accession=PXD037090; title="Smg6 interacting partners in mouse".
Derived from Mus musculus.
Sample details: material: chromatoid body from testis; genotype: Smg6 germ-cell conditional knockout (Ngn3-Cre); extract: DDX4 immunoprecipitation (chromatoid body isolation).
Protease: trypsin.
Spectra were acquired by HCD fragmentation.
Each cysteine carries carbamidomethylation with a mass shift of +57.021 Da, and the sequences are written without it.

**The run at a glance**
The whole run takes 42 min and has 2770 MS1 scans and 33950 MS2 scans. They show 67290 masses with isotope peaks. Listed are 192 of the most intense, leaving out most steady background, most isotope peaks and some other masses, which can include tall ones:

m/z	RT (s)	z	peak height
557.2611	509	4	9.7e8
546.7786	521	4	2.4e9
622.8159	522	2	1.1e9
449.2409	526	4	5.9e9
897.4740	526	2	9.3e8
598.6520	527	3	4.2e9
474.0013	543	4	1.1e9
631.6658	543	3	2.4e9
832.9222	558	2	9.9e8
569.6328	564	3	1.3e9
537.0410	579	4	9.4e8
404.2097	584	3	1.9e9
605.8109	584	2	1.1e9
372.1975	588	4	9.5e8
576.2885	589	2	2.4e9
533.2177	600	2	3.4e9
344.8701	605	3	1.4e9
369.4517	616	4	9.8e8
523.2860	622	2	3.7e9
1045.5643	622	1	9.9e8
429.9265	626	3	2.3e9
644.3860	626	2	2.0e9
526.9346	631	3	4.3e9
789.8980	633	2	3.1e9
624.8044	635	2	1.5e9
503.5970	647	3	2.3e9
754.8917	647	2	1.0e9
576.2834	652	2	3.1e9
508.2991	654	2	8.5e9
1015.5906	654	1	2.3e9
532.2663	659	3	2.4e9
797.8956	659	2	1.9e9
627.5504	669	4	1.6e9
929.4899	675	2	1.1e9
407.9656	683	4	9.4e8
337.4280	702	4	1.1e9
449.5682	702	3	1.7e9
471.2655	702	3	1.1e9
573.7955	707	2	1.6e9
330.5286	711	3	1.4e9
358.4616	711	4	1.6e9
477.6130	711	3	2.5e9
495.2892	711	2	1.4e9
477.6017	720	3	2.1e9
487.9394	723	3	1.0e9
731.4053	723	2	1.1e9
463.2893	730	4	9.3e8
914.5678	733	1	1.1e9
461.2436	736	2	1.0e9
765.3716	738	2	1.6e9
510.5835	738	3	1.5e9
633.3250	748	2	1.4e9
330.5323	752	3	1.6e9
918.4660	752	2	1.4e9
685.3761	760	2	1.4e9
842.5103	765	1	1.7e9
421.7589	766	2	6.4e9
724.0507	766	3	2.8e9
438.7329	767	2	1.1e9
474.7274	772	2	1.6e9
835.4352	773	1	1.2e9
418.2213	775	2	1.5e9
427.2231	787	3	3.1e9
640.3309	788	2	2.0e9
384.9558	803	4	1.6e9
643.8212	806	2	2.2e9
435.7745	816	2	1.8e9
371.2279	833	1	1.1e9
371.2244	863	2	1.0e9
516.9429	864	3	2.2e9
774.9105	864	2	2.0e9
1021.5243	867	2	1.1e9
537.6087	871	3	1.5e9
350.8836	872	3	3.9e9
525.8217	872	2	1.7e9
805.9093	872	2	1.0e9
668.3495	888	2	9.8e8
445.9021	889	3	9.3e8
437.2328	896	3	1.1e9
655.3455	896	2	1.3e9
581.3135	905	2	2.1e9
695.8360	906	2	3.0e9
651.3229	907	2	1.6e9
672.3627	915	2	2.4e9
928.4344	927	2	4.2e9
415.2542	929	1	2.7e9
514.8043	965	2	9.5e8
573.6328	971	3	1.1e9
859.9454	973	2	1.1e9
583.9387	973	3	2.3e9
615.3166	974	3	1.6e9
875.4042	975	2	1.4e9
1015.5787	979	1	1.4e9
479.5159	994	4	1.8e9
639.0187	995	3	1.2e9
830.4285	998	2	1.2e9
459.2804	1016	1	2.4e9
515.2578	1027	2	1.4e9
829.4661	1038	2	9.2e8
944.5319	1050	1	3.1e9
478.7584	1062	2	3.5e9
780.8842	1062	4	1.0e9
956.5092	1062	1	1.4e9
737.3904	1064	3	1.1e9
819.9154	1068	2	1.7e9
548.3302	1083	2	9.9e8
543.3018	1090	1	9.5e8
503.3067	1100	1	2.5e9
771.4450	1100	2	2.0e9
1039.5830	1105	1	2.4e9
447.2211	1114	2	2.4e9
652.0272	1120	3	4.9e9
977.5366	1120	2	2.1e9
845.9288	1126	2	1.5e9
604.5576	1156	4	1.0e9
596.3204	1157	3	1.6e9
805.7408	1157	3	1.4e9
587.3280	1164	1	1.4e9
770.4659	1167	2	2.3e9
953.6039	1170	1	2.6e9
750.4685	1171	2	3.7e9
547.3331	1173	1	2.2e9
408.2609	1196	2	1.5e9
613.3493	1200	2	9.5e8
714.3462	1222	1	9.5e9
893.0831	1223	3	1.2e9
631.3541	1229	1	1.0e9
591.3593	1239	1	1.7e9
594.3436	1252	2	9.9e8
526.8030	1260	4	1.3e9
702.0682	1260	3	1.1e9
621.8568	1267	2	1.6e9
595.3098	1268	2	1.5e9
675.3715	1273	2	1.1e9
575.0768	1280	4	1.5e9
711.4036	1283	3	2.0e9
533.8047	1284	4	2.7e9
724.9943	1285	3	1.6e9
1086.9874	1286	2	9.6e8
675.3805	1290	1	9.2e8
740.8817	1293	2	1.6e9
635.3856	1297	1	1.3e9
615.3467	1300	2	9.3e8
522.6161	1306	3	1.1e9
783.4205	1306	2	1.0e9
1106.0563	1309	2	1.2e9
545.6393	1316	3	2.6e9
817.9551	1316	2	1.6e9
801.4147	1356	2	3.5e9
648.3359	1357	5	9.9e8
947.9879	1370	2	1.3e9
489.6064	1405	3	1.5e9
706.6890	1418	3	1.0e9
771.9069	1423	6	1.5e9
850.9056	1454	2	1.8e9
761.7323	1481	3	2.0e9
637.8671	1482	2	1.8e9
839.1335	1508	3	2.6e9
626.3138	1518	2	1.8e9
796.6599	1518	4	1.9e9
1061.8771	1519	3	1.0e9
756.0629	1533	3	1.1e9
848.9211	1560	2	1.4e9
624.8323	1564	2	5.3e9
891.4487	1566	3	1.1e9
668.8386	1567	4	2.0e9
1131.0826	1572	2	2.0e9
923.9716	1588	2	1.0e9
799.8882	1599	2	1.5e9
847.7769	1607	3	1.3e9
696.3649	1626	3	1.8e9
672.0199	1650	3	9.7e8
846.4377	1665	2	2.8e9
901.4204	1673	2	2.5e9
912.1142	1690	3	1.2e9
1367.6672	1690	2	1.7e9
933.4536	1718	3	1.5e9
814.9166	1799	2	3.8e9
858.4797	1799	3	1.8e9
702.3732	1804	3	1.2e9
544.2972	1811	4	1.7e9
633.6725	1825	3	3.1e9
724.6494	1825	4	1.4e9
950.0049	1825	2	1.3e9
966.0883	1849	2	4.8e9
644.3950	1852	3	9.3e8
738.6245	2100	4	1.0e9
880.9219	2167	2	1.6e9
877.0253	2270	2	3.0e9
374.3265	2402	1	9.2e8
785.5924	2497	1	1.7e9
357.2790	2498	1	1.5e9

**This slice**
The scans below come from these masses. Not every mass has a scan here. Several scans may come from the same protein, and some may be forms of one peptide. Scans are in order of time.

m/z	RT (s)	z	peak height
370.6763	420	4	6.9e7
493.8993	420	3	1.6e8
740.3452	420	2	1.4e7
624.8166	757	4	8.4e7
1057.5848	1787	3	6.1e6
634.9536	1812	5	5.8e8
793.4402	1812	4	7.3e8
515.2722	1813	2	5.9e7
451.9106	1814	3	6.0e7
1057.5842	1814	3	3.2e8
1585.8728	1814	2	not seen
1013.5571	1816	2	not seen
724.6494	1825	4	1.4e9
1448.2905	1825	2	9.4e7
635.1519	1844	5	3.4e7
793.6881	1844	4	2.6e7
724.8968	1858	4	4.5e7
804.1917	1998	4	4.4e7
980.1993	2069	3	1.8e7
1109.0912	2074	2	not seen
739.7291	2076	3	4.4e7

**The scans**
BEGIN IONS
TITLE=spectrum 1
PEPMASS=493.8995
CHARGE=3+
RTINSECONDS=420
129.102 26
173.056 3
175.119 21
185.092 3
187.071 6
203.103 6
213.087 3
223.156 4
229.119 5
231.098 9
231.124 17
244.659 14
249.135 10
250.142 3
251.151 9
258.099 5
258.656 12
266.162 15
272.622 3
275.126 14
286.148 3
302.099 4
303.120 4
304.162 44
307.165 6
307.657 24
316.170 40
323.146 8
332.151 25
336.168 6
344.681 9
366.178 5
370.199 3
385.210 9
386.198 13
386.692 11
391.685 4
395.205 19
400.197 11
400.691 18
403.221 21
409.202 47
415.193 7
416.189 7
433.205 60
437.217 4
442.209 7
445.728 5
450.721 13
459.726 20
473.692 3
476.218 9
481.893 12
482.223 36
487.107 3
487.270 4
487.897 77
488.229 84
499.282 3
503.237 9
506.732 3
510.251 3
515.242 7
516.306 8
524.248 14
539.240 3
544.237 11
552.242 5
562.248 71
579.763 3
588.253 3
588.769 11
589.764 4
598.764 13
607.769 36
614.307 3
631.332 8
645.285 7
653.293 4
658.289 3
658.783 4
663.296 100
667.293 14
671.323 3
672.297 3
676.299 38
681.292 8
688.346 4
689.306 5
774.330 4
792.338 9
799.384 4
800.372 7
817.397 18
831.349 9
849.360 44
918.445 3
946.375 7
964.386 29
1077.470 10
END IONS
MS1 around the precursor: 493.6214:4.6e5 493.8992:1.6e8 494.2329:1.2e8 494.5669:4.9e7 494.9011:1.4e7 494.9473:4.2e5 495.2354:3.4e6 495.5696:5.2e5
Fragment annotation:
y(1): 175.12
y(2): 304.16
y(3): 433.21
y(4): 562.25
y(5): 663.30
y(5)++: 332.15
y(6): 792.34
y(7): 849.36
y(8): 964.39
y(9): 1077.47
y(9)++: 539.24
y(10)++: 607.77
y(11)++: 676.30
b(2): 266.16
b(3): 403.22
b(4): 516.31
b(4)++: 258.66
b(5): 631.33
b(5)++: 316.17
b(6)++: 344.68
b(7): 817.40
b(7)++: 409.20
b(8): 918.45
b(8)++: 459.73
b(9)++: 524.25
b(10)++: 588.77
b(11)++: 653.29
y(2)-H2O: 286.15
y(3)-H2O: 415.19
y(4)-H2O: 544.24
y(4)-H2O++: 272.62
y(5)-H2O: 645.29
y(5)-H2O++: 323.15
y(6)-H2O: 774.33
y(7)-H2O: 831.35
y(8)-H2O: 946.38
y(8)-H2O++: 473.69
y(10)-H2O++: 598.76
y(11)-H2O++: 667.29
b(2)-NH3: 249.14
b(3)-H2O: 385.21
b(3)-NH3: 386.20
b(4)-NH3: 499.28
b(4)-NH3++: 250.14
b(5)-NH3: 614.31
b(5)-H2O++: 307.17
b(5)-NH3++: 307.66
b(6)-NH3: 671.32
b(6)-NH3++: 336.17
b(7)-H2O: 799.38
b(7)-NH3: 800.37
b(7)-H2O++: 400.20
b(7)-NH3++: 400.69
b(8)-H2O++: 450.72
b(9)-H2O++: 515.24
b(10)-H2O++: 579.76
prec-H2O+++: 487.90
prec-NH3+++: 488.23
DG internal: 173.06
GE internal: 187.07
ET-CO internal: 203.10
ET-H2O internal: 213.09
HL-CO internal: 223.16
LD internal: 229.12
ET internal: 231.10
HL internal: 251.15
HH internal: 275.13
DGE internal: 302.10
HLD internal: 366.18
HHLD internal: 503.24
First choice: KHHLDGETEEER
Probability correct: 99%
Protein: Glutathione S-transferase Mu 1 (Gstm1, P10649)

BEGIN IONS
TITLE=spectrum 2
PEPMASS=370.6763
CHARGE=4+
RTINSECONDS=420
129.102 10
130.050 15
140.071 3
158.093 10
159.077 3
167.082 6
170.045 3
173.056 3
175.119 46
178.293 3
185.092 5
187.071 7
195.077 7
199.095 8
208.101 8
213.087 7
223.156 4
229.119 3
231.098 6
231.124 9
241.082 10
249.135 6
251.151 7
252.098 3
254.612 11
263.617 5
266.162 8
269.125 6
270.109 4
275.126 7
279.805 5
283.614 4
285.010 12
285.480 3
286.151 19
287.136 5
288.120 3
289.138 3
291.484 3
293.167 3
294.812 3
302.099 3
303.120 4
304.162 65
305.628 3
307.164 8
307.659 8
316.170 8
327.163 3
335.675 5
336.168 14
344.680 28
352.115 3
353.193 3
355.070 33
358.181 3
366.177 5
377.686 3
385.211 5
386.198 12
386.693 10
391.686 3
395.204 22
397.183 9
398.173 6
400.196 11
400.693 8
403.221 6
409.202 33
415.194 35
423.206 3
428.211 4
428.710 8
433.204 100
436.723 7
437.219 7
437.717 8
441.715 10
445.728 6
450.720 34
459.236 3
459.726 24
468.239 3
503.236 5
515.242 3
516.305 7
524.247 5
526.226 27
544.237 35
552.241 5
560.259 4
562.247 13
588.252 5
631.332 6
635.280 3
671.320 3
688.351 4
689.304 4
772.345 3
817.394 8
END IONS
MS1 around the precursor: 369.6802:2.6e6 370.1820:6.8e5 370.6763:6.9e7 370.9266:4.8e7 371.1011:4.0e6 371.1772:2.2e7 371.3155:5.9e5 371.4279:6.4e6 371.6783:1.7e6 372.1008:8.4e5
Same neutral mass as scan 1, in a different charge state and at about the same time. Shared peaks include scan 1's b(7), b(7)++, b(8)++, b(9)++, y(1), y(2), y(3) and y(4).
Fragment annotation:
y(1): 175.12
y(2): 304.16
y(3): 433.20
y(4): 562.25
b(2): 266.16
b(3): 403.22
b(4): 516.31
b(5): 631.33
b(5)++: 316.17
b(6): 688.35
b(6)++: 344.68
b(7): 817.39
b(7)++: 409.20
b(8)++: 459.73
b(9)++: 524.25
y(1)-NH3: 158.09
y(2)-H2O: 286.15
y(2)-NH3: 287.14
y(3)-H2O: 415.19
y(3)-H2O++: 208.10
y(4)-H2O: 544.24
b(2)-NH3: 249.14
b(3)-H2O: 385.21
b(3)-NH3: 386.20
b(5)-H2O++: 307.16
b(5)-NH3++: 307.66
b(6)-NH3: 671.32
b(6)-H2O++: 335.68
b(6)-NH3++: 336.17
b(7)-H2O++: 400.20
b(7)-NH3++: 400.69
b(8)-H2O++: 450.72
b(9)-H2O++: 515.24
prec-H2O++++: 366.18
GE-CO internal: 159.08
DG internal: 173.06
GE internal: 187.07
ET-H2O internal: 213.09
HL-CO internal: 223.16
LD internal: 229.12
ET internal: 231.10
HL internal: 251.15
GET-H2O internal: 270.11
HH internal: 275.13
GET internal: 288.12
DGE internal: 302.10
HHLD internal: 503.24
First choice: KHHLDGETEEER
Probability correct: 99%
Protein: Glutathione S-transferase Mu 1 (Gstm1, P10649)

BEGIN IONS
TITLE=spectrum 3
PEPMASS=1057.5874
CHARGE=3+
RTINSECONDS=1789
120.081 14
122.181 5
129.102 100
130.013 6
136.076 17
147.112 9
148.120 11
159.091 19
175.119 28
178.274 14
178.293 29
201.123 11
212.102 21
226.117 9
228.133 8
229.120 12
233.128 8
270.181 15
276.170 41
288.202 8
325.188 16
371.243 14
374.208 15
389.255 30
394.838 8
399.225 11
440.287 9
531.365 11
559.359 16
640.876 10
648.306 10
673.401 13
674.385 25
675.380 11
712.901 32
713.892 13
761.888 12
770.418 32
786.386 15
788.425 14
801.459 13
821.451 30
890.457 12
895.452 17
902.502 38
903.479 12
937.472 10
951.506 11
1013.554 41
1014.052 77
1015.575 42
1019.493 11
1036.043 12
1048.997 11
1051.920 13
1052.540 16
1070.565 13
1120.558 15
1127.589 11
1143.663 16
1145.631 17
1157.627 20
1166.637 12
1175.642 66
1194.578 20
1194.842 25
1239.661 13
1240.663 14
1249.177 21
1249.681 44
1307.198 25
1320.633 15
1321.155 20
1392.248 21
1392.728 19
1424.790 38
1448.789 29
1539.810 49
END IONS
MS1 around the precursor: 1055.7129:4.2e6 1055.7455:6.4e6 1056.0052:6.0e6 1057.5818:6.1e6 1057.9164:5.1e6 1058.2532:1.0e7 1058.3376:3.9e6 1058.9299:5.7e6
Fragment annotation:
y(1): 175.12
y(2): 288.20
y(6): 673.40
y(7): 801.46
y(8): 902.50
y(9): 1015.58
y(11)++: 640.88
y(13): 1424.79
y(13)++: 712.90
y(14): 1539.81
y(14)++: 770.42
y(18)++: 1013.55
y(21)++: 1175.64
y(22)++: 1249.18
b(2): 276.17
b(3): 389.26
b(5): 559.36
b(6): 674.39
b(7): 821.45
b(10): 1145.63
b(22)++: 1249.68
y(12)-H2O++: 675.38
y(21)-H2O++: 1166.64
b(3)-H2O: 371.24
b(22)-H2O++: 1240.66
a(5): 531.37
LD-CO internal: 201.12
PN internal: 212.10
NL internal: 228.13
LD internal: 229.12
PNL internal: 325.19
LPY internal: 374.21
LGLD internal: 399.23
imm. F: 120.08
imm. Y: 136.08
y(18)++ M+1: 1014.05
First choice: FKLGLDFPNLPYLIDGSHKITQSNAILR
Probability correct: 99%
Protein: Glutathione S-transferase Mu 1 (Gstm1, P10649) (or a close relative)

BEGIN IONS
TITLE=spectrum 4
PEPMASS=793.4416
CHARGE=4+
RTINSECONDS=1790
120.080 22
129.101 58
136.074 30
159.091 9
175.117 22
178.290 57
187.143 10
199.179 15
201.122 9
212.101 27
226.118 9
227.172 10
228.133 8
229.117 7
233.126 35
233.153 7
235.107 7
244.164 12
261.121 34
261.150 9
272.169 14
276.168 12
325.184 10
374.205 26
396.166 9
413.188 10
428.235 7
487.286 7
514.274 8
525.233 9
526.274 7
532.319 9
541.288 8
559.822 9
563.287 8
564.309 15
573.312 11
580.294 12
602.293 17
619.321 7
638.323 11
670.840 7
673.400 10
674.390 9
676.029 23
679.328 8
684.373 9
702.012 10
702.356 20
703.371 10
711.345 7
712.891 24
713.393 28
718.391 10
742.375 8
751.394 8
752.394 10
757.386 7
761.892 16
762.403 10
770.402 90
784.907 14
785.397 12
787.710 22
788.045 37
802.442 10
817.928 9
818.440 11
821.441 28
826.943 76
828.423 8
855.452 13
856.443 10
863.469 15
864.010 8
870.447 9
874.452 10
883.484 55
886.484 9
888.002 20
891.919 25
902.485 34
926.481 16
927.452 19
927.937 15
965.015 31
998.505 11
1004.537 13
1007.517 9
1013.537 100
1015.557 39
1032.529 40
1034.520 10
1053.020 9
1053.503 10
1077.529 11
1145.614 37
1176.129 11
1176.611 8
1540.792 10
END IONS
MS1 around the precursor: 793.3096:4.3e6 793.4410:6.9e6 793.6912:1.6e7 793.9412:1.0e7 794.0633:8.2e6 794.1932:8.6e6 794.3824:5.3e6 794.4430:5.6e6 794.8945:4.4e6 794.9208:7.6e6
Same neutral mass as scan 3, at another charge and at about the same time. Shared peaks include scan 3's b(2), b(7), b(10), y(1), y(8), y(13)++, y(14)++ and y(18)++.
Fragment annotation:
y(1): 175.12
y(8): 902.49
y(12)++: 684.37
y(13)++: 712.89
y(14)++: 770.40
y(15)++: 826.94
y(16)++: 883.48
y(17)++: 965.02
y(18)++: 1013.54
y(18)+++: 676.03
b(2): 276.17
b(7): 821.44
b(9): 1032.53
b(10): 1145.61
b(10)++: 573.31
b(12)++: 703.37
y(14)-NH3++: 761.89
y(15)-NH3++: 818.44
y(18)-H2O++: 1004.54
b(10)-H2O++: 564.31
b(13)-NH3++: 751.39
b(21)-H2O++: 1176.61
PNL internal: 325.18
LPYL internal: 487.29
imm. F: 120.08
imm. Y: 136.07
y(13)++ M+1: 713.39
First choice: FKLGLDFPNLPYLIDGSHKITQSNAILR
Probability correct: 90%
Protein: Glutathione S-transferase Mu 1 (Gstm1, P10649) (or a close relative)

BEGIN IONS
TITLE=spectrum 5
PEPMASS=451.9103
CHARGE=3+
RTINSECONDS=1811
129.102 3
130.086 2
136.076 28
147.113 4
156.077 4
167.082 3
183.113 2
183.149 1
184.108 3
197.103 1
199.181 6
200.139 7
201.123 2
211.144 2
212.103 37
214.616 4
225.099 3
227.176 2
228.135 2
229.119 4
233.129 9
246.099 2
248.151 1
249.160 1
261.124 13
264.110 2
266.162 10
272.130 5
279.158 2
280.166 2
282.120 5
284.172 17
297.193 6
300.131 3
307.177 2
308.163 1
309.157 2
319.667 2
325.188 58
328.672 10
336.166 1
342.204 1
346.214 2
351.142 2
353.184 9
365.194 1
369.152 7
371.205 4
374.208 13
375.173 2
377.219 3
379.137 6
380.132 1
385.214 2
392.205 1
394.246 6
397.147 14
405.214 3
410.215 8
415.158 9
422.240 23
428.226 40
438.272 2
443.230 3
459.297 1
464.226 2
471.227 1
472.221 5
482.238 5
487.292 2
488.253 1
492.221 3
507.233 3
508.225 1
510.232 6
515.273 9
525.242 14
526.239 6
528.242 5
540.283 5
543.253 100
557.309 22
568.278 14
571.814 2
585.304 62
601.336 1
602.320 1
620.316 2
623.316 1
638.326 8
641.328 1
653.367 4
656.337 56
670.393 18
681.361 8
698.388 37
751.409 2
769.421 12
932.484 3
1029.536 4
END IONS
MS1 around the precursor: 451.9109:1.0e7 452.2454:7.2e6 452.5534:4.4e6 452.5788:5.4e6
Fragment annotation:
y(1): 147.11
y(2): 284.17
y(3): 371.21
y(4): 428.23
y(4)++: 214.62
y(5): 543.25
y(5)++: 272.13
y(6): 656.34
y(6)++: 328.67
y(7): 769.42
y(7)++: 385.21
y(8): 932.48
y(9): 1029.54
y(9)++: 515.27
y(10)++: 571.81
b(2): 212.10
b(3): 325.19
b(4): 422.24
b(5): 585.30
b(6): 698.39
y(1)-H2O: 129.10
y(1)-NH3: 130.09
y(2)-H2O: 266.16
y(4)-H2O: 410.22
y(5)-H2O: 525.24
y(6)-H2O: 638.33
y(6)-H2O++: 319.67
y(7)-H2O: 751.41
b(3)-H2O: 307.18
b(3)-NH3: 308.16
b(4)-NH3: 405.21
b(5)-NH3: 568.28
b(6)-NH3: 681.36
a(2): 184.11
a(3): 297.19
a(4): 394.25
a(5): 557.31
a(6): 670.39
LP-CO internal: 183.15
SH-CO internal: 197.10
LI-CO internal: 199.18
NL-CO internal: 200.14
ID-CO internal: 201.12
LP internal: 211.14
SH internal: 225.10
LI internal: 227.18
NL internal: 228.14
ID internal: 229.12
PY-CO internal: 233.13
PY internal: 261.12
GSH-H2O internal: 264.11
GSH internal: 282.12
LID internal: 342.20
LPY internal: 374.21
DGSH internal: 397.15
LPYL internal: 487.29
NLPY internal: 488.25
PYLID internal: 602.32
imm. Y: 136.08
First choice: PNLPYLIDGSHK
Probability correct: 99%
Protein: Glutathione S-transferase Mu 1 (Gstm1, P10649) (or a close relative)

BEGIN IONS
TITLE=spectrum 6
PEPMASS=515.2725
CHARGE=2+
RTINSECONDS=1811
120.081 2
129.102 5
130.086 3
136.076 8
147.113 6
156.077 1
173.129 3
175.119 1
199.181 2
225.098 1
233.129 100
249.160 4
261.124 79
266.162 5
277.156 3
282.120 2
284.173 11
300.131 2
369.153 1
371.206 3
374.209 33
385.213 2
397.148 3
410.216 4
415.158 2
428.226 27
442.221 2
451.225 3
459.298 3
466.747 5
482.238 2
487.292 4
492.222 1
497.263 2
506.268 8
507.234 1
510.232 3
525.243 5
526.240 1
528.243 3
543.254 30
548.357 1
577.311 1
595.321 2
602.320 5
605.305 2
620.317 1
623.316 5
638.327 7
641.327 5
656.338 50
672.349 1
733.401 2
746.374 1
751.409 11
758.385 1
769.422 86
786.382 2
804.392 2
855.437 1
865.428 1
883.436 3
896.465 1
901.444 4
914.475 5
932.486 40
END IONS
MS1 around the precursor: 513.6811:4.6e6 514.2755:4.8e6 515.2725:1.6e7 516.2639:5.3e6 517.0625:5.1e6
Against scan 5, the neutral mass is about 324.18 Da lighter. Shared peaks include that scan's y(2), y(3), y(4), y(5), y(6), y(7), y(7)++ and y(8). Moved by the same mass: scan 5's b(5) to 261.12 (b(2) here), b(6) to 374.21 (b(3) here).
Fragment annotation:
y(1): 147.11
y(2): 284.17
y(3): 371.21
y(4): 428.23
y(5): 543.25
y(6): 656.34
y(7): 769.42
y(7)++: 385.21
y(8): 932.49
y(8)++: 466.75
b(2): 261.12
b(3): 374.21
b(4): 487.29
b(5): 602.32
b(7): 746.37
b(8): 883.44
b(8)++: 442.22
y(1)-H2O: 129.10
y(1)-NH3: 130.09
y(2)-H2O: 266.16
y(4)-H2O: 410.22
y(5)-H2O: 525.24
y(6)-H2O: 638.33
y(7)-H2O: 751.41
y(8)-H2O: 914.48
b(6)-H2O: 641.33
b(8)-H2O: 865.43
a(2): 233.13
a(4): 459.30
a(8): 855.44
prec-H2O++: 506.27
SH internal: 225.10
YL-CO internal: 249.16
YL internal: 277.16
GSH internal: 282.12
DGSH internal: 397.15
imm. Y: 136.08
First choice: PYLIDGSHK
Probability correct: 99%
Protein: Glutathione S-transferase Mu 1 (Gstm1, P10649) (or a close relative)

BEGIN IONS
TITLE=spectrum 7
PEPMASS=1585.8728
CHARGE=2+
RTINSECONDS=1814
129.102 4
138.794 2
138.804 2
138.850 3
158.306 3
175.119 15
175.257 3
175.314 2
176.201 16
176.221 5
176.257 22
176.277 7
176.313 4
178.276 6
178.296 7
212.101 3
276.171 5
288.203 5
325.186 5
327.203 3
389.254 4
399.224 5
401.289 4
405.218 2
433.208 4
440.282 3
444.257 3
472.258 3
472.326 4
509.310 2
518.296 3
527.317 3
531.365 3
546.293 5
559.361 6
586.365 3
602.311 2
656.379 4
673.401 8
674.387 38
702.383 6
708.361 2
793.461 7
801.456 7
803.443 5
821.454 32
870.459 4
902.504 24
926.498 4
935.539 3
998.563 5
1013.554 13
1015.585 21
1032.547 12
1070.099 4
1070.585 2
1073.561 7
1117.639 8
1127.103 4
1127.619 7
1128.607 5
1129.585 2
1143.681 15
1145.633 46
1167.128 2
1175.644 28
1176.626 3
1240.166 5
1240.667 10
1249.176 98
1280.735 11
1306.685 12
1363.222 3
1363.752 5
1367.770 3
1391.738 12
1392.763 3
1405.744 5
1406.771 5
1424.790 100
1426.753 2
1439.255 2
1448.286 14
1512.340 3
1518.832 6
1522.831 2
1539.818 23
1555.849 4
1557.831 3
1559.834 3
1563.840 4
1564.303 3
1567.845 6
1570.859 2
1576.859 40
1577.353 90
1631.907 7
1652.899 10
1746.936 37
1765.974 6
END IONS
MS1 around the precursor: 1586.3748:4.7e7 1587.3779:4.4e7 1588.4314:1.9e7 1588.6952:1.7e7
Same neutral mass as scan 4, at another charge and at about the same time. Recurring here: scan 4's b(2), b(7), b(9), b(10), y(1), y(8) and y(18)++.
Fragment annotation:
y(1): 175.12
y(2): 288.20
y(3): 401.29
y(4): 472.33
y(5): 586.37
y(6): 673.40
y(7): 801.46
y(8): 902.50
y(9): 1015.59
y(10): 1143.68
y(11): 1280.74
y(12): 1367.77
y(13): 1424.79
y(14): 1539.82
y(15): 1652.90
y(16): 1765.97
y(18)++: 1013.55
y(19)++: 1070.10
y(20)++: 1127.10
y(21)++: 1175.64
y(22)++: 1249.18
y(23)++: 1306.69
y(24)++: 1363.22
y(25)++: 1391.74
y(26)++: 1448.29
y(27)++: 1512.34
b(2): 276.17
b(3): 389.25
b(5): 559.36
b(6): 674.39
b(7): 821.45
b(9): 1032.55
b(10): 1145.63
b(12): 1405.74
b(13): 1518.83
b(14): 1631.91
b(15): 1746.94
y(9)-NH3: 998.56
y(13)-H2O: 1406.77
y(21)-NH3++: 1167.13
y(22)-H2O++: 1240.17
b(6)-H2O: 656.38
b(7)-H2O: 803.44
b(10)-H2O: 1127.62
b(10)-NH3: 1128.61
b(21)-H2O++: 1176.63
b(22)-H2O++: 1240.67
a(5): 531.37
a(7): 793.46
a(10): 1117.64
prec-H2O++: 1576.86
prec-NH3++: 1577.35
PN internal: 212.10
PNL internal: 325.19
LGLD internal: 399.22
GLDF internal: 433.21
First choice: FKLGLDFPNLPYLIDGSHKITQSNAILR
Probability correct: 99%
Protein: Glutathione S-transferase Mu 1 (Gstm1, P10649) (or a close relative)

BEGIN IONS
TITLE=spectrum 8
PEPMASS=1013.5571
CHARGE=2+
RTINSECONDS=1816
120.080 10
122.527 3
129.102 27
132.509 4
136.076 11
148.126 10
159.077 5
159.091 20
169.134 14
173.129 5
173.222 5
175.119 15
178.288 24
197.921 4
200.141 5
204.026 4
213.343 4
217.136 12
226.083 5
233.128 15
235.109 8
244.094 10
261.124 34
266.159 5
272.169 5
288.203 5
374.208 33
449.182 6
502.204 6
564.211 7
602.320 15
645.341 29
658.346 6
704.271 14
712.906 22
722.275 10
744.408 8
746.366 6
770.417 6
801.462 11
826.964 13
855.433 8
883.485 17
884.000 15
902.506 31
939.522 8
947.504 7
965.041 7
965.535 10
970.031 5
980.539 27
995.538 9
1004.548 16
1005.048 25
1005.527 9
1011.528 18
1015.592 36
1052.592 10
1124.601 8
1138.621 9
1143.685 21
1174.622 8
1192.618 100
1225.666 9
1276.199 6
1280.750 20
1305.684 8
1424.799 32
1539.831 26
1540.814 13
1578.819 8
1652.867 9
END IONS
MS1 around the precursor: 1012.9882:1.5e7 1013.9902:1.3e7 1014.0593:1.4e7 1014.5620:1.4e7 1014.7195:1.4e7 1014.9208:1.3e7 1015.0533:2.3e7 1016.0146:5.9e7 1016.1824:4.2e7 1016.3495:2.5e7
Relative to scan 6, the neutral mass is about 996.57 Da heavier. Shared peaks include that scan's b(2), b(3), b(5) and b(7). Moved by the same mass, divided by the ion's charge: scan 6's y(1) to 1143.69 (y(10) here), y(2) to 1280.75 (y(11) here), y(4) to 1424.80 (y(13) here), y(5) to 1539.83 (y(14) here), y(8)++ to 965.04 (y(17)++ here).
Fragment annotation:
y(1): 175.12
y(2): 288.20
y(7): 801.46
y(8): 902.51
y(9): 1015.59
y(10): 1143.69
y(11): 1280.75
y(13): 1424.80
y(13)++: 712.91
y(14): 1539.83
y(14)++: 770.42
y(15)++: 826.96
y(17)++: 965.04
b(2): 261.12
b(3): 374.21
b(5): 602.32
b(7): 746.37
b(9): 1011.53
b(10): 1124.60
b(11): 1225.67
a(2): 233.13
prec-H2O++: 1004.55
prec-NH3++: 1005.05
HK internal: 266.16
imm. Y: 136.08
y(17)++ M+1: 965.54
First choice: PYLIDGSHKITQSNAILR
Probability correct: 99%
Protein: Glutathione S-transferase Mu 1 (Gstm1, P10649) (or a close relative)

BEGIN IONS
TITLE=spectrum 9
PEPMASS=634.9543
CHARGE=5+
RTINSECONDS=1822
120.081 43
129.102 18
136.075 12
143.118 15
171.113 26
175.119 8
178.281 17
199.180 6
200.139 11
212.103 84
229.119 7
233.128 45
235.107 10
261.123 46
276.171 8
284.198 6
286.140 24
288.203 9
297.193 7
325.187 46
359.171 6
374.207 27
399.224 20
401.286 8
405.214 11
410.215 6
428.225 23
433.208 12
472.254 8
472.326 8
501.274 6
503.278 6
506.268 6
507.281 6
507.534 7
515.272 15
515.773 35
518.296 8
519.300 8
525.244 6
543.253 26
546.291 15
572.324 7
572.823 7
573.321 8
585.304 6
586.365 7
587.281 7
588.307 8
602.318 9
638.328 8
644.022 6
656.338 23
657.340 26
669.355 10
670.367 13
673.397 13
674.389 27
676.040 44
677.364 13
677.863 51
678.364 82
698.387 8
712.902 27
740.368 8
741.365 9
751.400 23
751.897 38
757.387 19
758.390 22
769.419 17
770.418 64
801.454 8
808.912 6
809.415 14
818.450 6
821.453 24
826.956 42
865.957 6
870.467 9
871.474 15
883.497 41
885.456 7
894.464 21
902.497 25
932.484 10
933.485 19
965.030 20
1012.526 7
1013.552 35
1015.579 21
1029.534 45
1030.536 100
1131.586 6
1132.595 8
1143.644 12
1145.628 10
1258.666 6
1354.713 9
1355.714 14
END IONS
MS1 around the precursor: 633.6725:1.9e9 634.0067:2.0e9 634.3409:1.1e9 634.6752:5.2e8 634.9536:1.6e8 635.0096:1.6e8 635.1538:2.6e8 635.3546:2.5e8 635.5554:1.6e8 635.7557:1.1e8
Same neutral mass as scan 4, in a different charge state. The peaks in common include that scan's y(8), y(13)++, y(14)++, y(15)++, y(16)++, y(17)++, y(18)++ and y(18)+++.
Fragment annotation:
y(1): 175.12
y(2): 288.20
y(3): 401.29
y(4): 472.33
y(5): 586.37
y(6): 673.40
y(7): 801.45
y(8): 902.50
y(9): 1015.58
y(13)++: 712.90
y(14)++: 770.42
y(15)++: 826.96
y(16)++: 883.50
y(17)++: 965.03
y(18)++: 1013.55
y(18)+++: 676.04
y(23)+++: 871.47
b(2): 276.17
b(6): 674.39
b(7): 821.45
b(10): 1145.63
b(10)++: 573.32
y(15)-NH3++: 818.45
y(24)-NH3++: 1354.71
b(13)-NH3++: 751.40
LGL internal: 284.20
GLD internal: 286.14
PNL internal: 325.19
FPN internal: 359.17
LPY internal: 374.21
LGLD internal: 399.22
GSHK internal: 410.22
GLDF internal: 433.21
FPNL internal: 472.25
PNLPY internal: 585.30
PYLID internal: 602.32
PNLPYL internal: 698.39
imm. F: 120.08
imm. Y: 136.08
b(13)-NH3++ M+1: 751.90
First choice: FKLGLDFPNLPYLIDGSHKITQSNAILR
Probability correct: 99%
Protein: Glutathione S-transferase Mu 1 (Gstm1, P10649) (or a close relative)

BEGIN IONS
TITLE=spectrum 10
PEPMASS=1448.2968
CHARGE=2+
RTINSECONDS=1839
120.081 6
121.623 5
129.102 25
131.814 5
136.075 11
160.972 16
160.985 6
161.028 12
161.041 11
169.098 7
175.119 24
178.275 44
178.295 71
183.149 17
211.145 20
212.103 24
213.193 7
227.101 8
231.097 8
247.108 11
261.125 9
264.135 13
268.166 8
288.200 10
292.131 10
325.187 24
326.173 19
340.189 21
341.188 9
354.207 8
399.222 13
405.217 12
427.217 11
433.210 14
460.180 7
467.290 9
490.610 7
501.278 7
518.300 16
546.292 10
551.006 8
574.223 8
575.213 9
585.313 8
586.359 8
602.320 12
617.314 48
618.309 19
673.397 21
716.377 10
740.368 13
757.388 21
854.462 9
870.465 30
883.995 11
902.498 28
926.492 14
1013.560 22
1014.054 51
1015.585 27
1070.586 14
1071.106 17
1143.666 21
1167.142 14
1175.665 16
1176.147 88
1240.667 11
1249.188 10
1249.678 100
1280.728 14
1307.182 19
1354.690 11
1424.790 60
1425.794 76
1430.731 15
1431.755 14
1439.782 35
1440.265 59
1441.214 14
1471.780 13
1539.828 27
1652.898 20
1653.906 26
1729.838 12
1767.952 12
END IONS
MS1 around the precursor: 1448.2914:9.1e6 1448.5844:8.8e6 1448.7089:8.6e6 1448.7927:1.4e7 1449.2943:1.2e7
Compared with scan 7, this peptide measures about 275.15 Da lighter. Shared peaks include that scan's y(10), y(11), y(13), y(14), y(15), y(18)++, y(21)++ and y(22)++. Moved by the same mass: scan 7's b(7) to 546.29 (b(5) here), b(9) to 757.39 (b(7) here), b(10) to 870.47 (b(8) here), b(15) to 1471.78 (b(13) here).
Fragment annotation:
y(1): 175.12
y(2): 288.20
y(5): 586.36
y(6): 673.40
y(8): 902.50
y(9): 1015.59
y(10): 1143.67
y(11): 1280.73
y(13): 1424.79
y(14): 1539.83
y(15): 1652.90
y(18)++: 1013.56
y(21)++: 1175.67
y(22)++: 1249.19
b(4): 399.22
b(5): 546.29
b(7): 757.39
b(8): 870.47
b(13): 1471.78
y(21)-NH3++: 1167.14
y(22)-NH3++: 1240.67
b(7)-NH3: 740.37
prec-NH3++: 1439.78
PNL internal: 325.19
GLDF internal: 433.21
PYLID internal: 602.32
imm. F: 120.08
imm. Y: 136.08
y(18)++ M+1: 1014.05
y(13) M+1: 1425.79
y(15) M+1: 1653.91
First choice: LGLDFPNLPYLIDGSHKITQSNAILR
Probability correct: 99%
Protein: Glutathione S-transferase Mu 1 (Gstm1, P10649) (or a close relative)

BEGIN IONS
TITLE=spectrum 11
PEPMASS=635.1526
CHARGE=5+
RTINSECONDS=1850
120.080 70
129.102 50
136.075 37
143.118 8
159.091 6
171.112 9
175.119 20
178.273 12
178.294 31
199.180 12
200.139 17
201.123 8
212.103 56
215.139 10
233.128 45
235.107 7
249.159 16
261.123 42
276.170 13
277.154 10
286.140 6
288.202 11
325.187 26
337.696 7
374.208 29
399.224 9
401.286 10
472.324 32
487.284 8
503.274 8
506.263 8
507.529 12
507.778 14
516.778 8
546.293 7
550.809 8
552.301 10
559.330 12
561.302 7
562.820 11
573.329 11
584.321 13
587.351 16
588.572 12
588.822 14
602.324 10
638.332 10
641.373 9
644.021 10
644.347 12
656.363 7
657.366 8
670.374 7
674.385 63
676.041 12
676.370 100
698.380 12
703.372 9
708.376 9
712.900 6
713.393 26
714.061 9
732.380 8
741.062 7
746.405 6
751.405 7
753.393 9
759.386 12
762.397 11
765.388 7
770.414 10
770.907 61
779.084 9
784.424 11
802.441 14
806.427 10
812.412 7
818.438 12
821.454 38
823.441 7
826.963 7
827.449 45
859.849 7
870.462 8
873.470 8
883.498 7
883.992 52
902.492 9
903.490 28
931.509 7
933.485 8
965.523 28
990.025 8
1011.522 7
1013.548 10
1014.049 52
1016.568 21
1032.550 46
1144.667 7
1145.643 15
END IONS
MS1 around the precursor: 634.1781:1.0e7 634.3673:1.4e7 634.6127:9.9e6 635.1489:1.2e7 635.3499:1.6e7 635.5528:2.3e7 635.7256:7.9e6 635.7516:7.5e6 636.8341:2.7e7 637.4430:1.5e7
Relative to scan 3, this peptide measures about 0.99 Da heavier. Shared peaks include that scan's b(2), b(6), b(7), b(10), y(1) and y(2). Moved by the same mass, divided by the ion's charge: that scan's y(7) to 802.44, y(8) to 903.49, y(9) to 1016.57, y(11)++ to 641.37, y(13)++ to 713.39.
Fragment annotation:
y(1): 175.12
y(2): 288.20
y(3): 401.29
y(4): 472.32
y(5): 587.35
y(7): 802.44
y(8): 903.49
y(9): 1016.57
y(10): 1144.67
y(11)++: 641.37
y(13)++: 713.39
y(14)++: 770.91
y(15)++: 827.45
y(16)++: 883.99
y(17)++: 965.52
y(17)+++: 644.02
y(18)++: 1014.05
y(18)+++: 676.37
y(19)+++: 714.06
y(21)+++: 784.42
b(2): 276.17
b(6): 674.39
b(6)++: 337.70
b(7): 821.45
b(9): 1032.55
b(9)++: 516.78
b(10): 1145.64
b(12)++: 703.37
b(16)++: 902.49
y(14)-NH3++: 762.40
y(15)-H2O++: 818.44
b(6)-NH3: 657.37
b(9)-H2O++: 507.78
b(13)-NH3++: 751.41
LG-CO internal: 143.12
LG internal: 171.11
PN internal: 212.10
IT internal: 215.14
PY-CO internal: 233.13
YL-CO internal: 249.16
PY internal: 261.12
YL internal: 277.15
GLD internal: 286.14
PNL internal: 325.19
LPY internal: 374.21
LGLD internal: 399.22
imm. F: 120.08
imm. Y: 136.08
First choice: FKLGLDFPNLPYLIDGSHKITQSN[Deamidated]AILR
Probability correct: 90%
Next best: FKLGLDFPNLPYLIDGSHKITQ[Deamidated]SNAILR (prob. 5%)
Localization is not certain.
Protein: Glutathione S-transferase Mu 1 (Gstm1, P10649) (or a close relative)

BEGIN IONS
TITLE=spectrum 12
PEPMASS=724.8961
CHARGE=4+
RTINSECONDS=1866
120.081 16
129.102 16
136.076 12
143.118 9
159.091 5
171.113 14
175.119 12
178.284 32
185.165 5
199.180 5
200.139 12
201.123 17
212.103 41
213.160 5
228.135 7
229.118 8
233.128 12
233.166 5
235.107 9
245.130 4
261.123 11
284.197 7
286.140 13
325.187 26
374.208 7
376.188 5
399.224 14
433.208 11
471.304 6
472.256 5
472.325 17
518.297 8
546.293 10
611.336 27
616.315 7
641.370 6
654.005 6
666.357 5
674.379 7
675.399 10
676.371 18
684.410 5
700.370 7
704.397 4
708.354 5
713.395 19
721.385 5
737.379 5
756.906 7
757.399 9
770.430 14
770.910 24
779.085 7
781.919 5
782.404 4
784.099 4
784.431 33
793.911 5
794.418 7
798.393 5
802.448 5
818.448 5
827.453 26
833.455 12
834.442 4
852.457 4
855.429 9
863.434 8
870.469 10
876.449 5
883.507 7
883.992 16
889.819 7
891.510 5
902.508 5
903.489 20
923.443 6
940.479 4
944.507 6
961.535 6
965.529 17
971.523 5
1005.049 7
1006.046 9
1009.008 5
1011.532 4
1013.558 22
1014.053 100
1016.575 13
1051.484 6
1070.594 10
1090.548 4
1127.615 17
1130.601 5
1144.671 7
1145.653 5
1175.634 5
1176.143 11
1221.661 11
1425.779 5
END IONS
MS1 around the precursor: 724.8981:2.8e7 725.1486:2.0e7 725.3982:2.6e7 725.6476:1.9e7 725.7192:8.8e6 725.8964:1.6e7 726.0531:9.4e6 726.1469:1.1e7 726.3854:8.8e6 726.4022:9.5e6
Compared with scan 10, this peptide measures about 0.98 Da heavier. The peaks in common include that scan's b(4), b(5), b(8) and y(1). Moved by the same mass, divided by the ion's charge: that scan's y(6) to 674.38, y(8) to 903.49, y(9) to 1016.58, y(13) to 1425.78, y(18)++ to 1014.05.
Fragment annotation:
y(1): 175.12
y(4): 472.33
y(6): 674.38
y(7): 802.45
y(8): 903.49
y(9): 1016.58
y(10): 1144.67
y(11)++: 641.37
y(13): 1425.78
y(13)++: 713.40
y(14)++: 770.91
y(15)++: 827.45
y(16)++: 883.99
y(17)++: 965.53
y(18)++: 1014.05
y(18)+++: 676.37
y(19)++: 1070.59
y(20)++: 1127.62
y(21)++: 1176.14
y(21)+++: 784.43
y(22)+++: 833.46
b(2): 171.11
b(3): 284.20
b(4): 399.22
b(5): 546.29
b(8): 870.47
b(10): 1130.60
y(13)-H2O++: 704.40
y(15)-H2O++: 818.45
y(18)-H2O++: 1005.05
b(8)-H2O: 852.46
a(2): 143.12
a(5): 518.30
NL-CO internal: 200.14
LD-CO internal: 201.12
PN internal: 212.10
NL internal: 228.14
LD internal: 229.12
PY-CO internal: 233.13
FP internal: 245.13
PY internal: 261.12
GLD internal: 286.14
PNL internal: 325.19
LPY internal: 374.21
LDF internal: 376.19
GLDF internal: 433.21
FPNL internal: 472.26
imm. F: 120.08
imm. Y: 136.08
First choice: LGLDFPNLPYLIDGSHKITQSN[Deamidated]AILR
Probability correct: 95%
Protein: Glutathione S-transferase Mu 1 (Gstm1, P10649) (or a close relative)

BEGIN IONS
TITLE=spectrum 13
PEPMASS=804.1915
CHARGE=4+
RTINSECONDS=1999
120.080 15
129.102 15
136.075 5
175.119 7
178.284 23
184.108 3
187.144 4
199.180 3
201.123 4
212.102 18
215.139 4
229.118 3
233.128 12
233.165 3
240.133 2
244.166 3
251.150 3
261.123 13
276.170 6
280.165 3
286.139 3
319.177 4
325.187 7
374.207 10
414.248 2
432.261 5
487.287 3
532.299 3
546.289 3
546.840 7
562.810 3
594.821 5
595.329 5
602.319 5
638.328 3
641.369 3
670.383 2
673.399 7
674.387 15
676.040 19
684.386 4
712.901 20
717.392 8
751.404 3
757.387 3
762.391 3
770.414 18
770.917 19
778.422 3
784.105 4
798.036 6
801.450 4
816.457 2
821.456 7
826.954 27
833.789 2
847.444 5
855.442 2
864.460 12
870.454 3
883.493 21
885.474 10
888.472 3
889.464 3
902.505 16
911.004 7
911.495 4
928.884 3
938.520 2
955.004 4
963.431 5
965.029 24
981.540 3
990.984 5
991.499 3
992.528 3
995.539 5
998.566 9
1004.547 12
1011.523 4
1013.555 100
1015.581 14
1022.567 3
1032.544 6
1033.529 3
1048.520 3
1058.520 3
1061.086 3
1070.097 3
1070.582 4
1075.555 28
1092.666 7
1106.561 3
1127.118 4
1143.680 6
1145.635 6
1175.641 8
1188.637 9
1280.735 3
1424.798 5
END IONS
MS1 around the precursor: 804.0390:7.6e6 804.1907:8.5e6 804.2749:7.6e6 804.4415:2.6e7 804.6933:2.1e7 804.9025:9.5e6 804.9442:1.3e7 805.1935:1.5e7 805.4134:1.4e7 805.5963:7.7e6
Against scan 3, the neutral mass is about 43.00 Da heavier. Recurring here: that scan's y(7), y(8), y(9), y(13), y(13)++, y(14)++, y(18)++ and y(21)++. Shifted by that mass: that scan's b(3) to 432.26, b(6) to 717.39, b(7) to 864.46, b(10) to 1188.64.
Fragment annotation:
y(1): 175.12
y(6): 673.40
y(7): 801.45
y(8): 902.51
y(9): 1015.58
y(10): 1143.68
y(11): 1280.74
y(12)++: 684.39
y(13): 1424.80
y(13)++: 712.90
y(14)++: 770.41
y(15)++: 826.95
y(16)++: 883.49
y(17)++: 965.03
y(18)++: 1013.56
y(18)+++: 676.04
y(19)++: 1070.10
y(20)++: 1127.12
y(21)++: 1175.64
y(21)+++: 784.11
b(2): 319.18
b(3): 432.26
b(6): 717.39
b(7): 864.46
b(9): 1075.56
b(10): 1188.64
b(10)++: 594.82
y(8)-NH3: 885.47
y(9)-NH3: 998.57
y(18)-H2O++: 1004.55
y(19)-H2O++: 1061.09
b(3)-H2O: 414.25
b(9)-NH3: 1058.52
PN-CO internal: 184.11
IT-CO internal: 187.14
LD-CO internal: 201.12
PN internal: 212.10
IT internal: 215.14
LD internal: 229.12
PY-CO internal: 233.13
PY internal: 261.12
GLD internal: 286.14
PNL internal: 325.19
LPY internal: 374.21
LPYL internal: 487.29
PYLID internal: 602.32
imm. F: 120.08
imm. Y: 136.08
y(14)++ M+1: 770.92
First choice: [Carbamyl]-FKLGLDFPNLPYLIDGSHKITQSNAILR
Probability correct: 80%
Protein: Glutathione S-transferase Mu 1 (Gstm1, P10649) (or a close relative), if the peptide is right

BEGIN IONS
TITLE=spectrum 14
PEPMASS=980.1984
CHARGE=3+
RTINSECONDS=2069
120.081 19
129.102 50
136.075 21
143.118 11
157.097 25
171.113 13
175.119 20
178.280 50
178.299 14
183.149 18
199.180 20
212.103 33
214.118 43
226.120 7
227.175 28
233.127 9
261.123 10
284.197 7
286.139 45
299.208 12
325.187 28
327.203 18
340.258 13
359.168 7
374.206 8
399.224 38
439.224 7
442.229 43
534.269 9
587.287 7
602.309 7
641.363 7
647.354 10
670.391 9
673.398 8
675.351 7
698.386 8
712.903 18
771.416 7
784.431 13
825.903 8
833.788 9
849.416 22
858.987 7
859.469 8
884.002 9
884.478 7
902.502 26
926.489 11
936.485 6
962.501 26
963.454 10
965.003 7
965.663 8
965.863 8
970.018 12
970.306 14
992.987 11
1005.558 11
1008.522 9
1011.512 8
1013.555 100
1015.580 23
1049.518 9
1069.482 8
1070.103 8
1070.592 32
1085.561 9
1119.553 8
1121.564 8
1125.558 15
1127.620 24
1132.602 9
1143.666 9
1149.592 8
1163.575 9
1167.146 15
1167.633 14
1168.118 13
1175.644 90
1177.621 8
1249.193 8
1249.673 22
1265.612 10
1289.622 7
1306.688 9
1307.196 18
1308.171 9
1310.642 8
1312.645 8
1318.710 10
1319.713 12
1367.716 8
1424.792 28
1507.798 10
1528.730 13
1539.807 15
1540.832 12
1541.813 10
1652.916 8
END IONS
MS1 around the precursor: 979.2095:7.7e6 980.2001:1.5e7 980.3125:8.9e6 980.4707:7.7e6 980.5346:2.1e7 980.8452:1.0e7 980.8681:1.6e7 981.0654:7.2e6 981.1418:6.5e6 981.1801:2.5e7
Compared with scan 10, the neutral mass is about 42.99 Da heavier. Shared peaks include scan 10's y(8), y(9), y(13), y(14), y(15), y(18)++, y(21)++ and y(22)++.
Fragment annotation:
y(1): 175.12
y(6): 673.40
y(8): 902.50
y(9): 1015.58
y(13): 1424.79
y(13)++: 712.90
y(14): 1539.81
y(15): 1652.92
y(18)++: 1013.56
y(19)++: 1070.10
y(21)++: 1175.64
y(22)++: 1249.19
y(23)++: 1306.69
b(1): 157.10
b(2): 214.12
b(3): 327.20
b(4): 442.23
b(17)++: 962.50
y(7)-NH3: 784.43
y(21)-NH3++: 1167.15
b(21)-H2O++: 1168.12
a(1): 129.10
a(3): 299.21
GL-CO internal: 143.12
GL internal: 171.11
LI-CO internal: 199.18
PN internal: 212.10
LI internal: 227.18
PY-CO internal: 233.13
PY internal: 261.12
GLD internal: 286.14
PNL internal: 325.19
FPN internal: 359.17
LPY internal: 374.21
LIDG internal: 399.22
PNLPYL internal: 698.39
imm. F: 120.08
imm. Y: 136.08
y(23)++ M+1: 1307.20
First choice: [Carbamyl]-LGLDFPNLPYLIDGSHKITQSNAILR
Probability correct: 90%
Protein: Glutathione S-transferase Mu 1 (Gstm1, P10649) (or a close relative)

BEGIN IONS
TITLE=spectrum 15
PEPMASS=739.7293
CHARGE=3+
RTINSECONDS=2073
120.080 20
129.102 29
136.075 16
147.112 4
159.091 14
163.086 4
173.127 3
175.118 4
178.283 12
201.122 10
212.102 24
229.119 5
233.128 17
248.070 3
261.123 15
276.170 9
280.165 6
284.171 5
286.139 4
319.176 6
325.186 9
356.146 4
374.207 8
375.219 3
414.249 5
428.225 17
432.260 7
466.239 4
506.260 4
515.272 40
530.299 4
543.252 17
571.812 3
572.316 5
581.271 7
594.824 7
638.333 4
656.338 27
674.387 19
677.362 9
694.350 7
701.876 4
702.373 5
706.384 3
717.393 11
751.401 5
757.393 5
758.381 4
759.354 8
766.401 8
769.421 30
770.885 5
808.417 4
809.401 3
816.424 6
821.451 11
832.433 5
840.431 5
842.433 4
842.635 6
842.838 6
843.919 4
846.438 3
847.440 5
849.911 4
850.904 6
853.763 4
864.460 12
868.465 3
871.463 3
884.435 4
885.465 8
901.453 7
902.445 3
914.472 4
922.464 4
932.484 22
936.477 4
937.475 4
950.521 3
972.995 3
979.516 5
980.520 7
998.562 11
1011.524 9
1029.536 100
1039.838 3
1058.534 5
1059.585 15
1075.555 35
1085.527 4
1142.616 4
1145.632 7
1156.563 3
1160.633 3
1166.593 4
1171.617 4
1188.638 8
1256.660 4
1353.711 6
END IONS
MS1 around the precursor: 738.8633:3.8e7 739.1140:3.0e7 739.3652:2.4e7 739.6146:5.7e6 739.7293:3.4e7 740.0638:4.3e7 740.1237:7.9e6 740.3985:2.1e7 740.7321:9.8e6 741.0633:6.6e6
Relative to scan 5, this peptide measures about 863.46 Da heavier. Recurring here: that scan's y(4), y(5), y(6), y(7), y(8), y(9), y(9)++ and y(10)++. Shifted by that mass: scan 5's b(2) to 1075.56 (b(9) here), b(3) to 1188.64 (b(10) here).
Fragment annotation:
y(1): 147.11
y(2): 284.17
y(4): 428.23
y(5): 543.25
y(6): 656.34
y(7): 769.42
y(8): 932.48
y(9): 1029.54
y(9)++: 515.27
y(10): 1142.62
y(10)++: 571.81
y(11): 1256.66
y(12): 1353.71
y(12)++: 677.36
b(2): 319.18
b(3): 432.26
b(6): 717.39
b(7): 864.46
b(9): 1075.56
b(10): 1188.64
b(10)++: 594.82
y(1)-H2O: 129.10
y(8)-H2O: 914.47
y(9)-H2O: 1011.52
b(3)-H2O: 414.25
b(7)-NH3: 847.44
b(9)-NH3: 1058.53
b(10)-NH3: 1171.62
a(1): 163.09
LD-CO internal: 201.12
PN internal: 212.10
LD internal: 229.12
PY-CO internal: 233.13
PY internal: 261.12
GLD internal: 286.14
PNL internal: 325.19
LPY internal: 374.21
imm. F: 120.08
imm. Y: 136.08
First choice: [Carbamyl]-FKLGLDFPNLPYLIDGSHK
Probability correct: 85%
Protein: Glutathione S-transferase Mu 1 (Gstm1, P10649) (or a close relative)

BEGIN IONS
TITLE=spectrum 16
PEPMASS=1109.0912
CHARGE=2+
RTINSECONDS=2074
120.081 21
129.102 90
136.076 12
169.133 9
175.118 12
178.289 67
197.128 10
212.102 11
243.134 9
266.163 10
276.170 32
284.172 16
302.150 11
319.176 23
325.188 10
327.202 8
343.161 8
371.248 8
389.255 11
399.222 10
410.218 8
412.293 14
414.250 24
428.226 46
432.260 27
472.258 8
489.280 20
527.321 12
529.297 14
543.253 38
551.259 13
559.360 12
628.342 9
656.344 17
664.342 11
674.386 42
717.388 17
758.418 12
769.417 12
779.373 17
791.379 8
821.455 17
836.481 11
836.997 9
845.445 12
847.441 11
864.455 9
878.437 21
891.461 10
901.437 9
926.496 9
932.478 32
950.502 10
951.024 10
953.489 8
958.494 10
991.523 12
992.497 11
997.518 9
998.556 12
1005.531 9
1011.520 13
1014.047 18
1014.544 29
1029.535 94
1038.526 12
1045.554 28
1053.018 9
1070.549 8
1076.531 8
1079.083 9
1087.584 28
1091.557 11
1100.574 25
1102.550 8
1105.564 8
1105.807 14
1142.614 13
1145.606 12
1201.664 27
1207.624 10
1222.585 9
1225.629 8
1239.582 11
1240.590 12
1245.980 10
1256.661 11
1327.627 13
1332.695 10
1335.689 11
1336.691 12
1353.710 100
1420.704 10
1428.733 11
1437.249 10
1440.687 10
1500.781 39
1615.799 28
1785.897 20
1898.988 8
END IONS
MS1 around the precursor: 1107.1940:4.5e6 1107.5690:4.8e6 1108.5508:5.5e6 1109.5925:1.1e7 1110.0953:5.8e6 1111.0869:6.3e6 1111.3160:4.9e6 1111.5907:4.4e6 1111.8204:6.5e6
The same neutral mass as scan 15, at another charge and at about the same time. The peaks in common include scan 15's y(5), y(6), y(7), y(8), y(9), y(10), y(11) and y(12).
Fragment annotation:
y(2): 284.17
y(4): 428.23
y(5): 543.25
y(6): 656.34
y(7): 769.42
y(8): 932.48
y(9): 1029.54
y(10): 1142.61
y(11): 1256.66
y(12): 1353.71
y(13): 1500.78
y(14): 1615.80
y(16): 1785.90
y(17): 1898.99
y(18)++: 1014.05
b(2): 319.18
b(3): 432.26
b(4): 489.28
b(6): 717.39
b(7): 864.46
y(1)-H2O: 129.10
y(2)-H2O: 266.16
y(4)-H2O: 410.22
y(9)-H2O: 1011.52
y(12)-H2O: 1335.69
y(12)-NH3: 1336.69
y(18)-NH3++: 1005.53
b(2)-NH3: 302.15
b(3)-H2O: 414.25
b(4)-NH3: 472.26
b(7)-NH3: 847.44
b(17)-H2O++: 958.49
prec-NH3++: 1100.57
PN internal: 212.10
PNL internal: 325.19
LGLD internal: 399.22
KLGL internal: 412.29
imm. F: 120.08
imm. Y: 136.08
y(18)++ M+1: 1014.54
First choice: [Carbamyl]-FKLGLDFPNLPYLIDGSHK
Probability correct: 90%
Protein: Glutathione S-transferase Mu 1 (Gstm1, P10649) (or a close relative)

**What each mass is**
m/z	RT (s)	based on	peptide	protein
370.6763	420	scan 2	KHHLDGETEEER	Gstm1
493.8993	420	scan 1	KHHLDGETEEER	Gstm1
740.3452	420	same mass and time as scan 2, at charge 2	KHHLDGETEEER	Gstm1
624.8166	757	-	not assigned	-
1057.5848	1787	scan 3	FKLGLDFPNLPYLIDGSHKITQSNAILR	Gstm1 (or a close relative)
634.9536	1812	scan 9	FKLGLDFPNLPYLIDGSHKITQSNAILR	Gstm1 (or a close relative)
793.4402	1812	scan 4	FKLGLDFPNLPYLIDGSHKITQSNAILR	Gstm1 (or a close relative)
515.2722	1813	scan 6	PYLIDGSHK	Gstm1 (or a close relative)
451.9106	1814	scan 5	PNLPYLIDGSHK	Gstm1 (or a close relative)
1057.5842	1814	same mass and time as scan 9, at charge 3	FKLGLDFPNLPYLIDGSHKITQSNAILR	Gstm1 (or a close relative)
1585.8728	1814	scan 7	FKLGLDFPNLPYLIDGSHKITQSNAILR	Gstm1 (or a close relative)
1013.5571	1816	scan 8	PYLIDGSHKITQSNAILR	Gstm1 (or a close relative)
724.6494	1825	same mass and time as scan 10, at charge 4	LGLDFPNLPYLIDGSHKITQSNAILR	Gstm1 (or a close relative)
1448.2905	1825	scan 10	LGLDFPNLPYLIDGSHKITQSNAILR	Gstm1 (or a close relative)
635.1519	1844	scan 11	FKLGLDFPNLPYLIDGSHKITQSN[Deamidated]AILR (site uncertain)	Gstm1 (or a close relative)
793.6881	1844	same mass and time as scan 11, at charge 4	FKLGLDFPNLPYLIDGSHKITQSN[Deamidated]AILR (site uncertain)	Gstm1 (or a close relative)
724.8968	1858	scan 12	LGLDFPNLPYLIDGSHKITQSN[Deamidated]AILR	Gstm1 (or a close relative)
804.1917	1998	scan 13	[Carbamyl]-FKLGLDFPNLPYLIDGSHKITQSNAILR (uncertain)	Gstm1 (or a close relative), if the peptide is right
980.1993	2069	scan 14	[Carbamyl]-LGLDFPNLPYLIDGSHKITQSNAILR	Gstm1 (or a close relative)
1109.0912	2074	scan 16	[Carbamyl]-FKLGLDFPNLPYLIDGSHK	Gstm1 (or a close relative)
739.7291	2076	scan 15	[Carbamyl]-FKLGLDFPNLPYLIDGSHK	Gstm1 (or a close relative)

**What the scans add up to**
- Scans 1, 2, 3, 4, 5, 6, 7, 8, 9, 10, 11, 12, 14, 15 and 16: 7 peptides of Glutathione S-transferase Mu 1 (Gstm1, P10649). These scans cover residues 51-78 and 83-94 of its 218 residues. 6 of the peptides could also come from a close relative. Scan 13 may belong here too.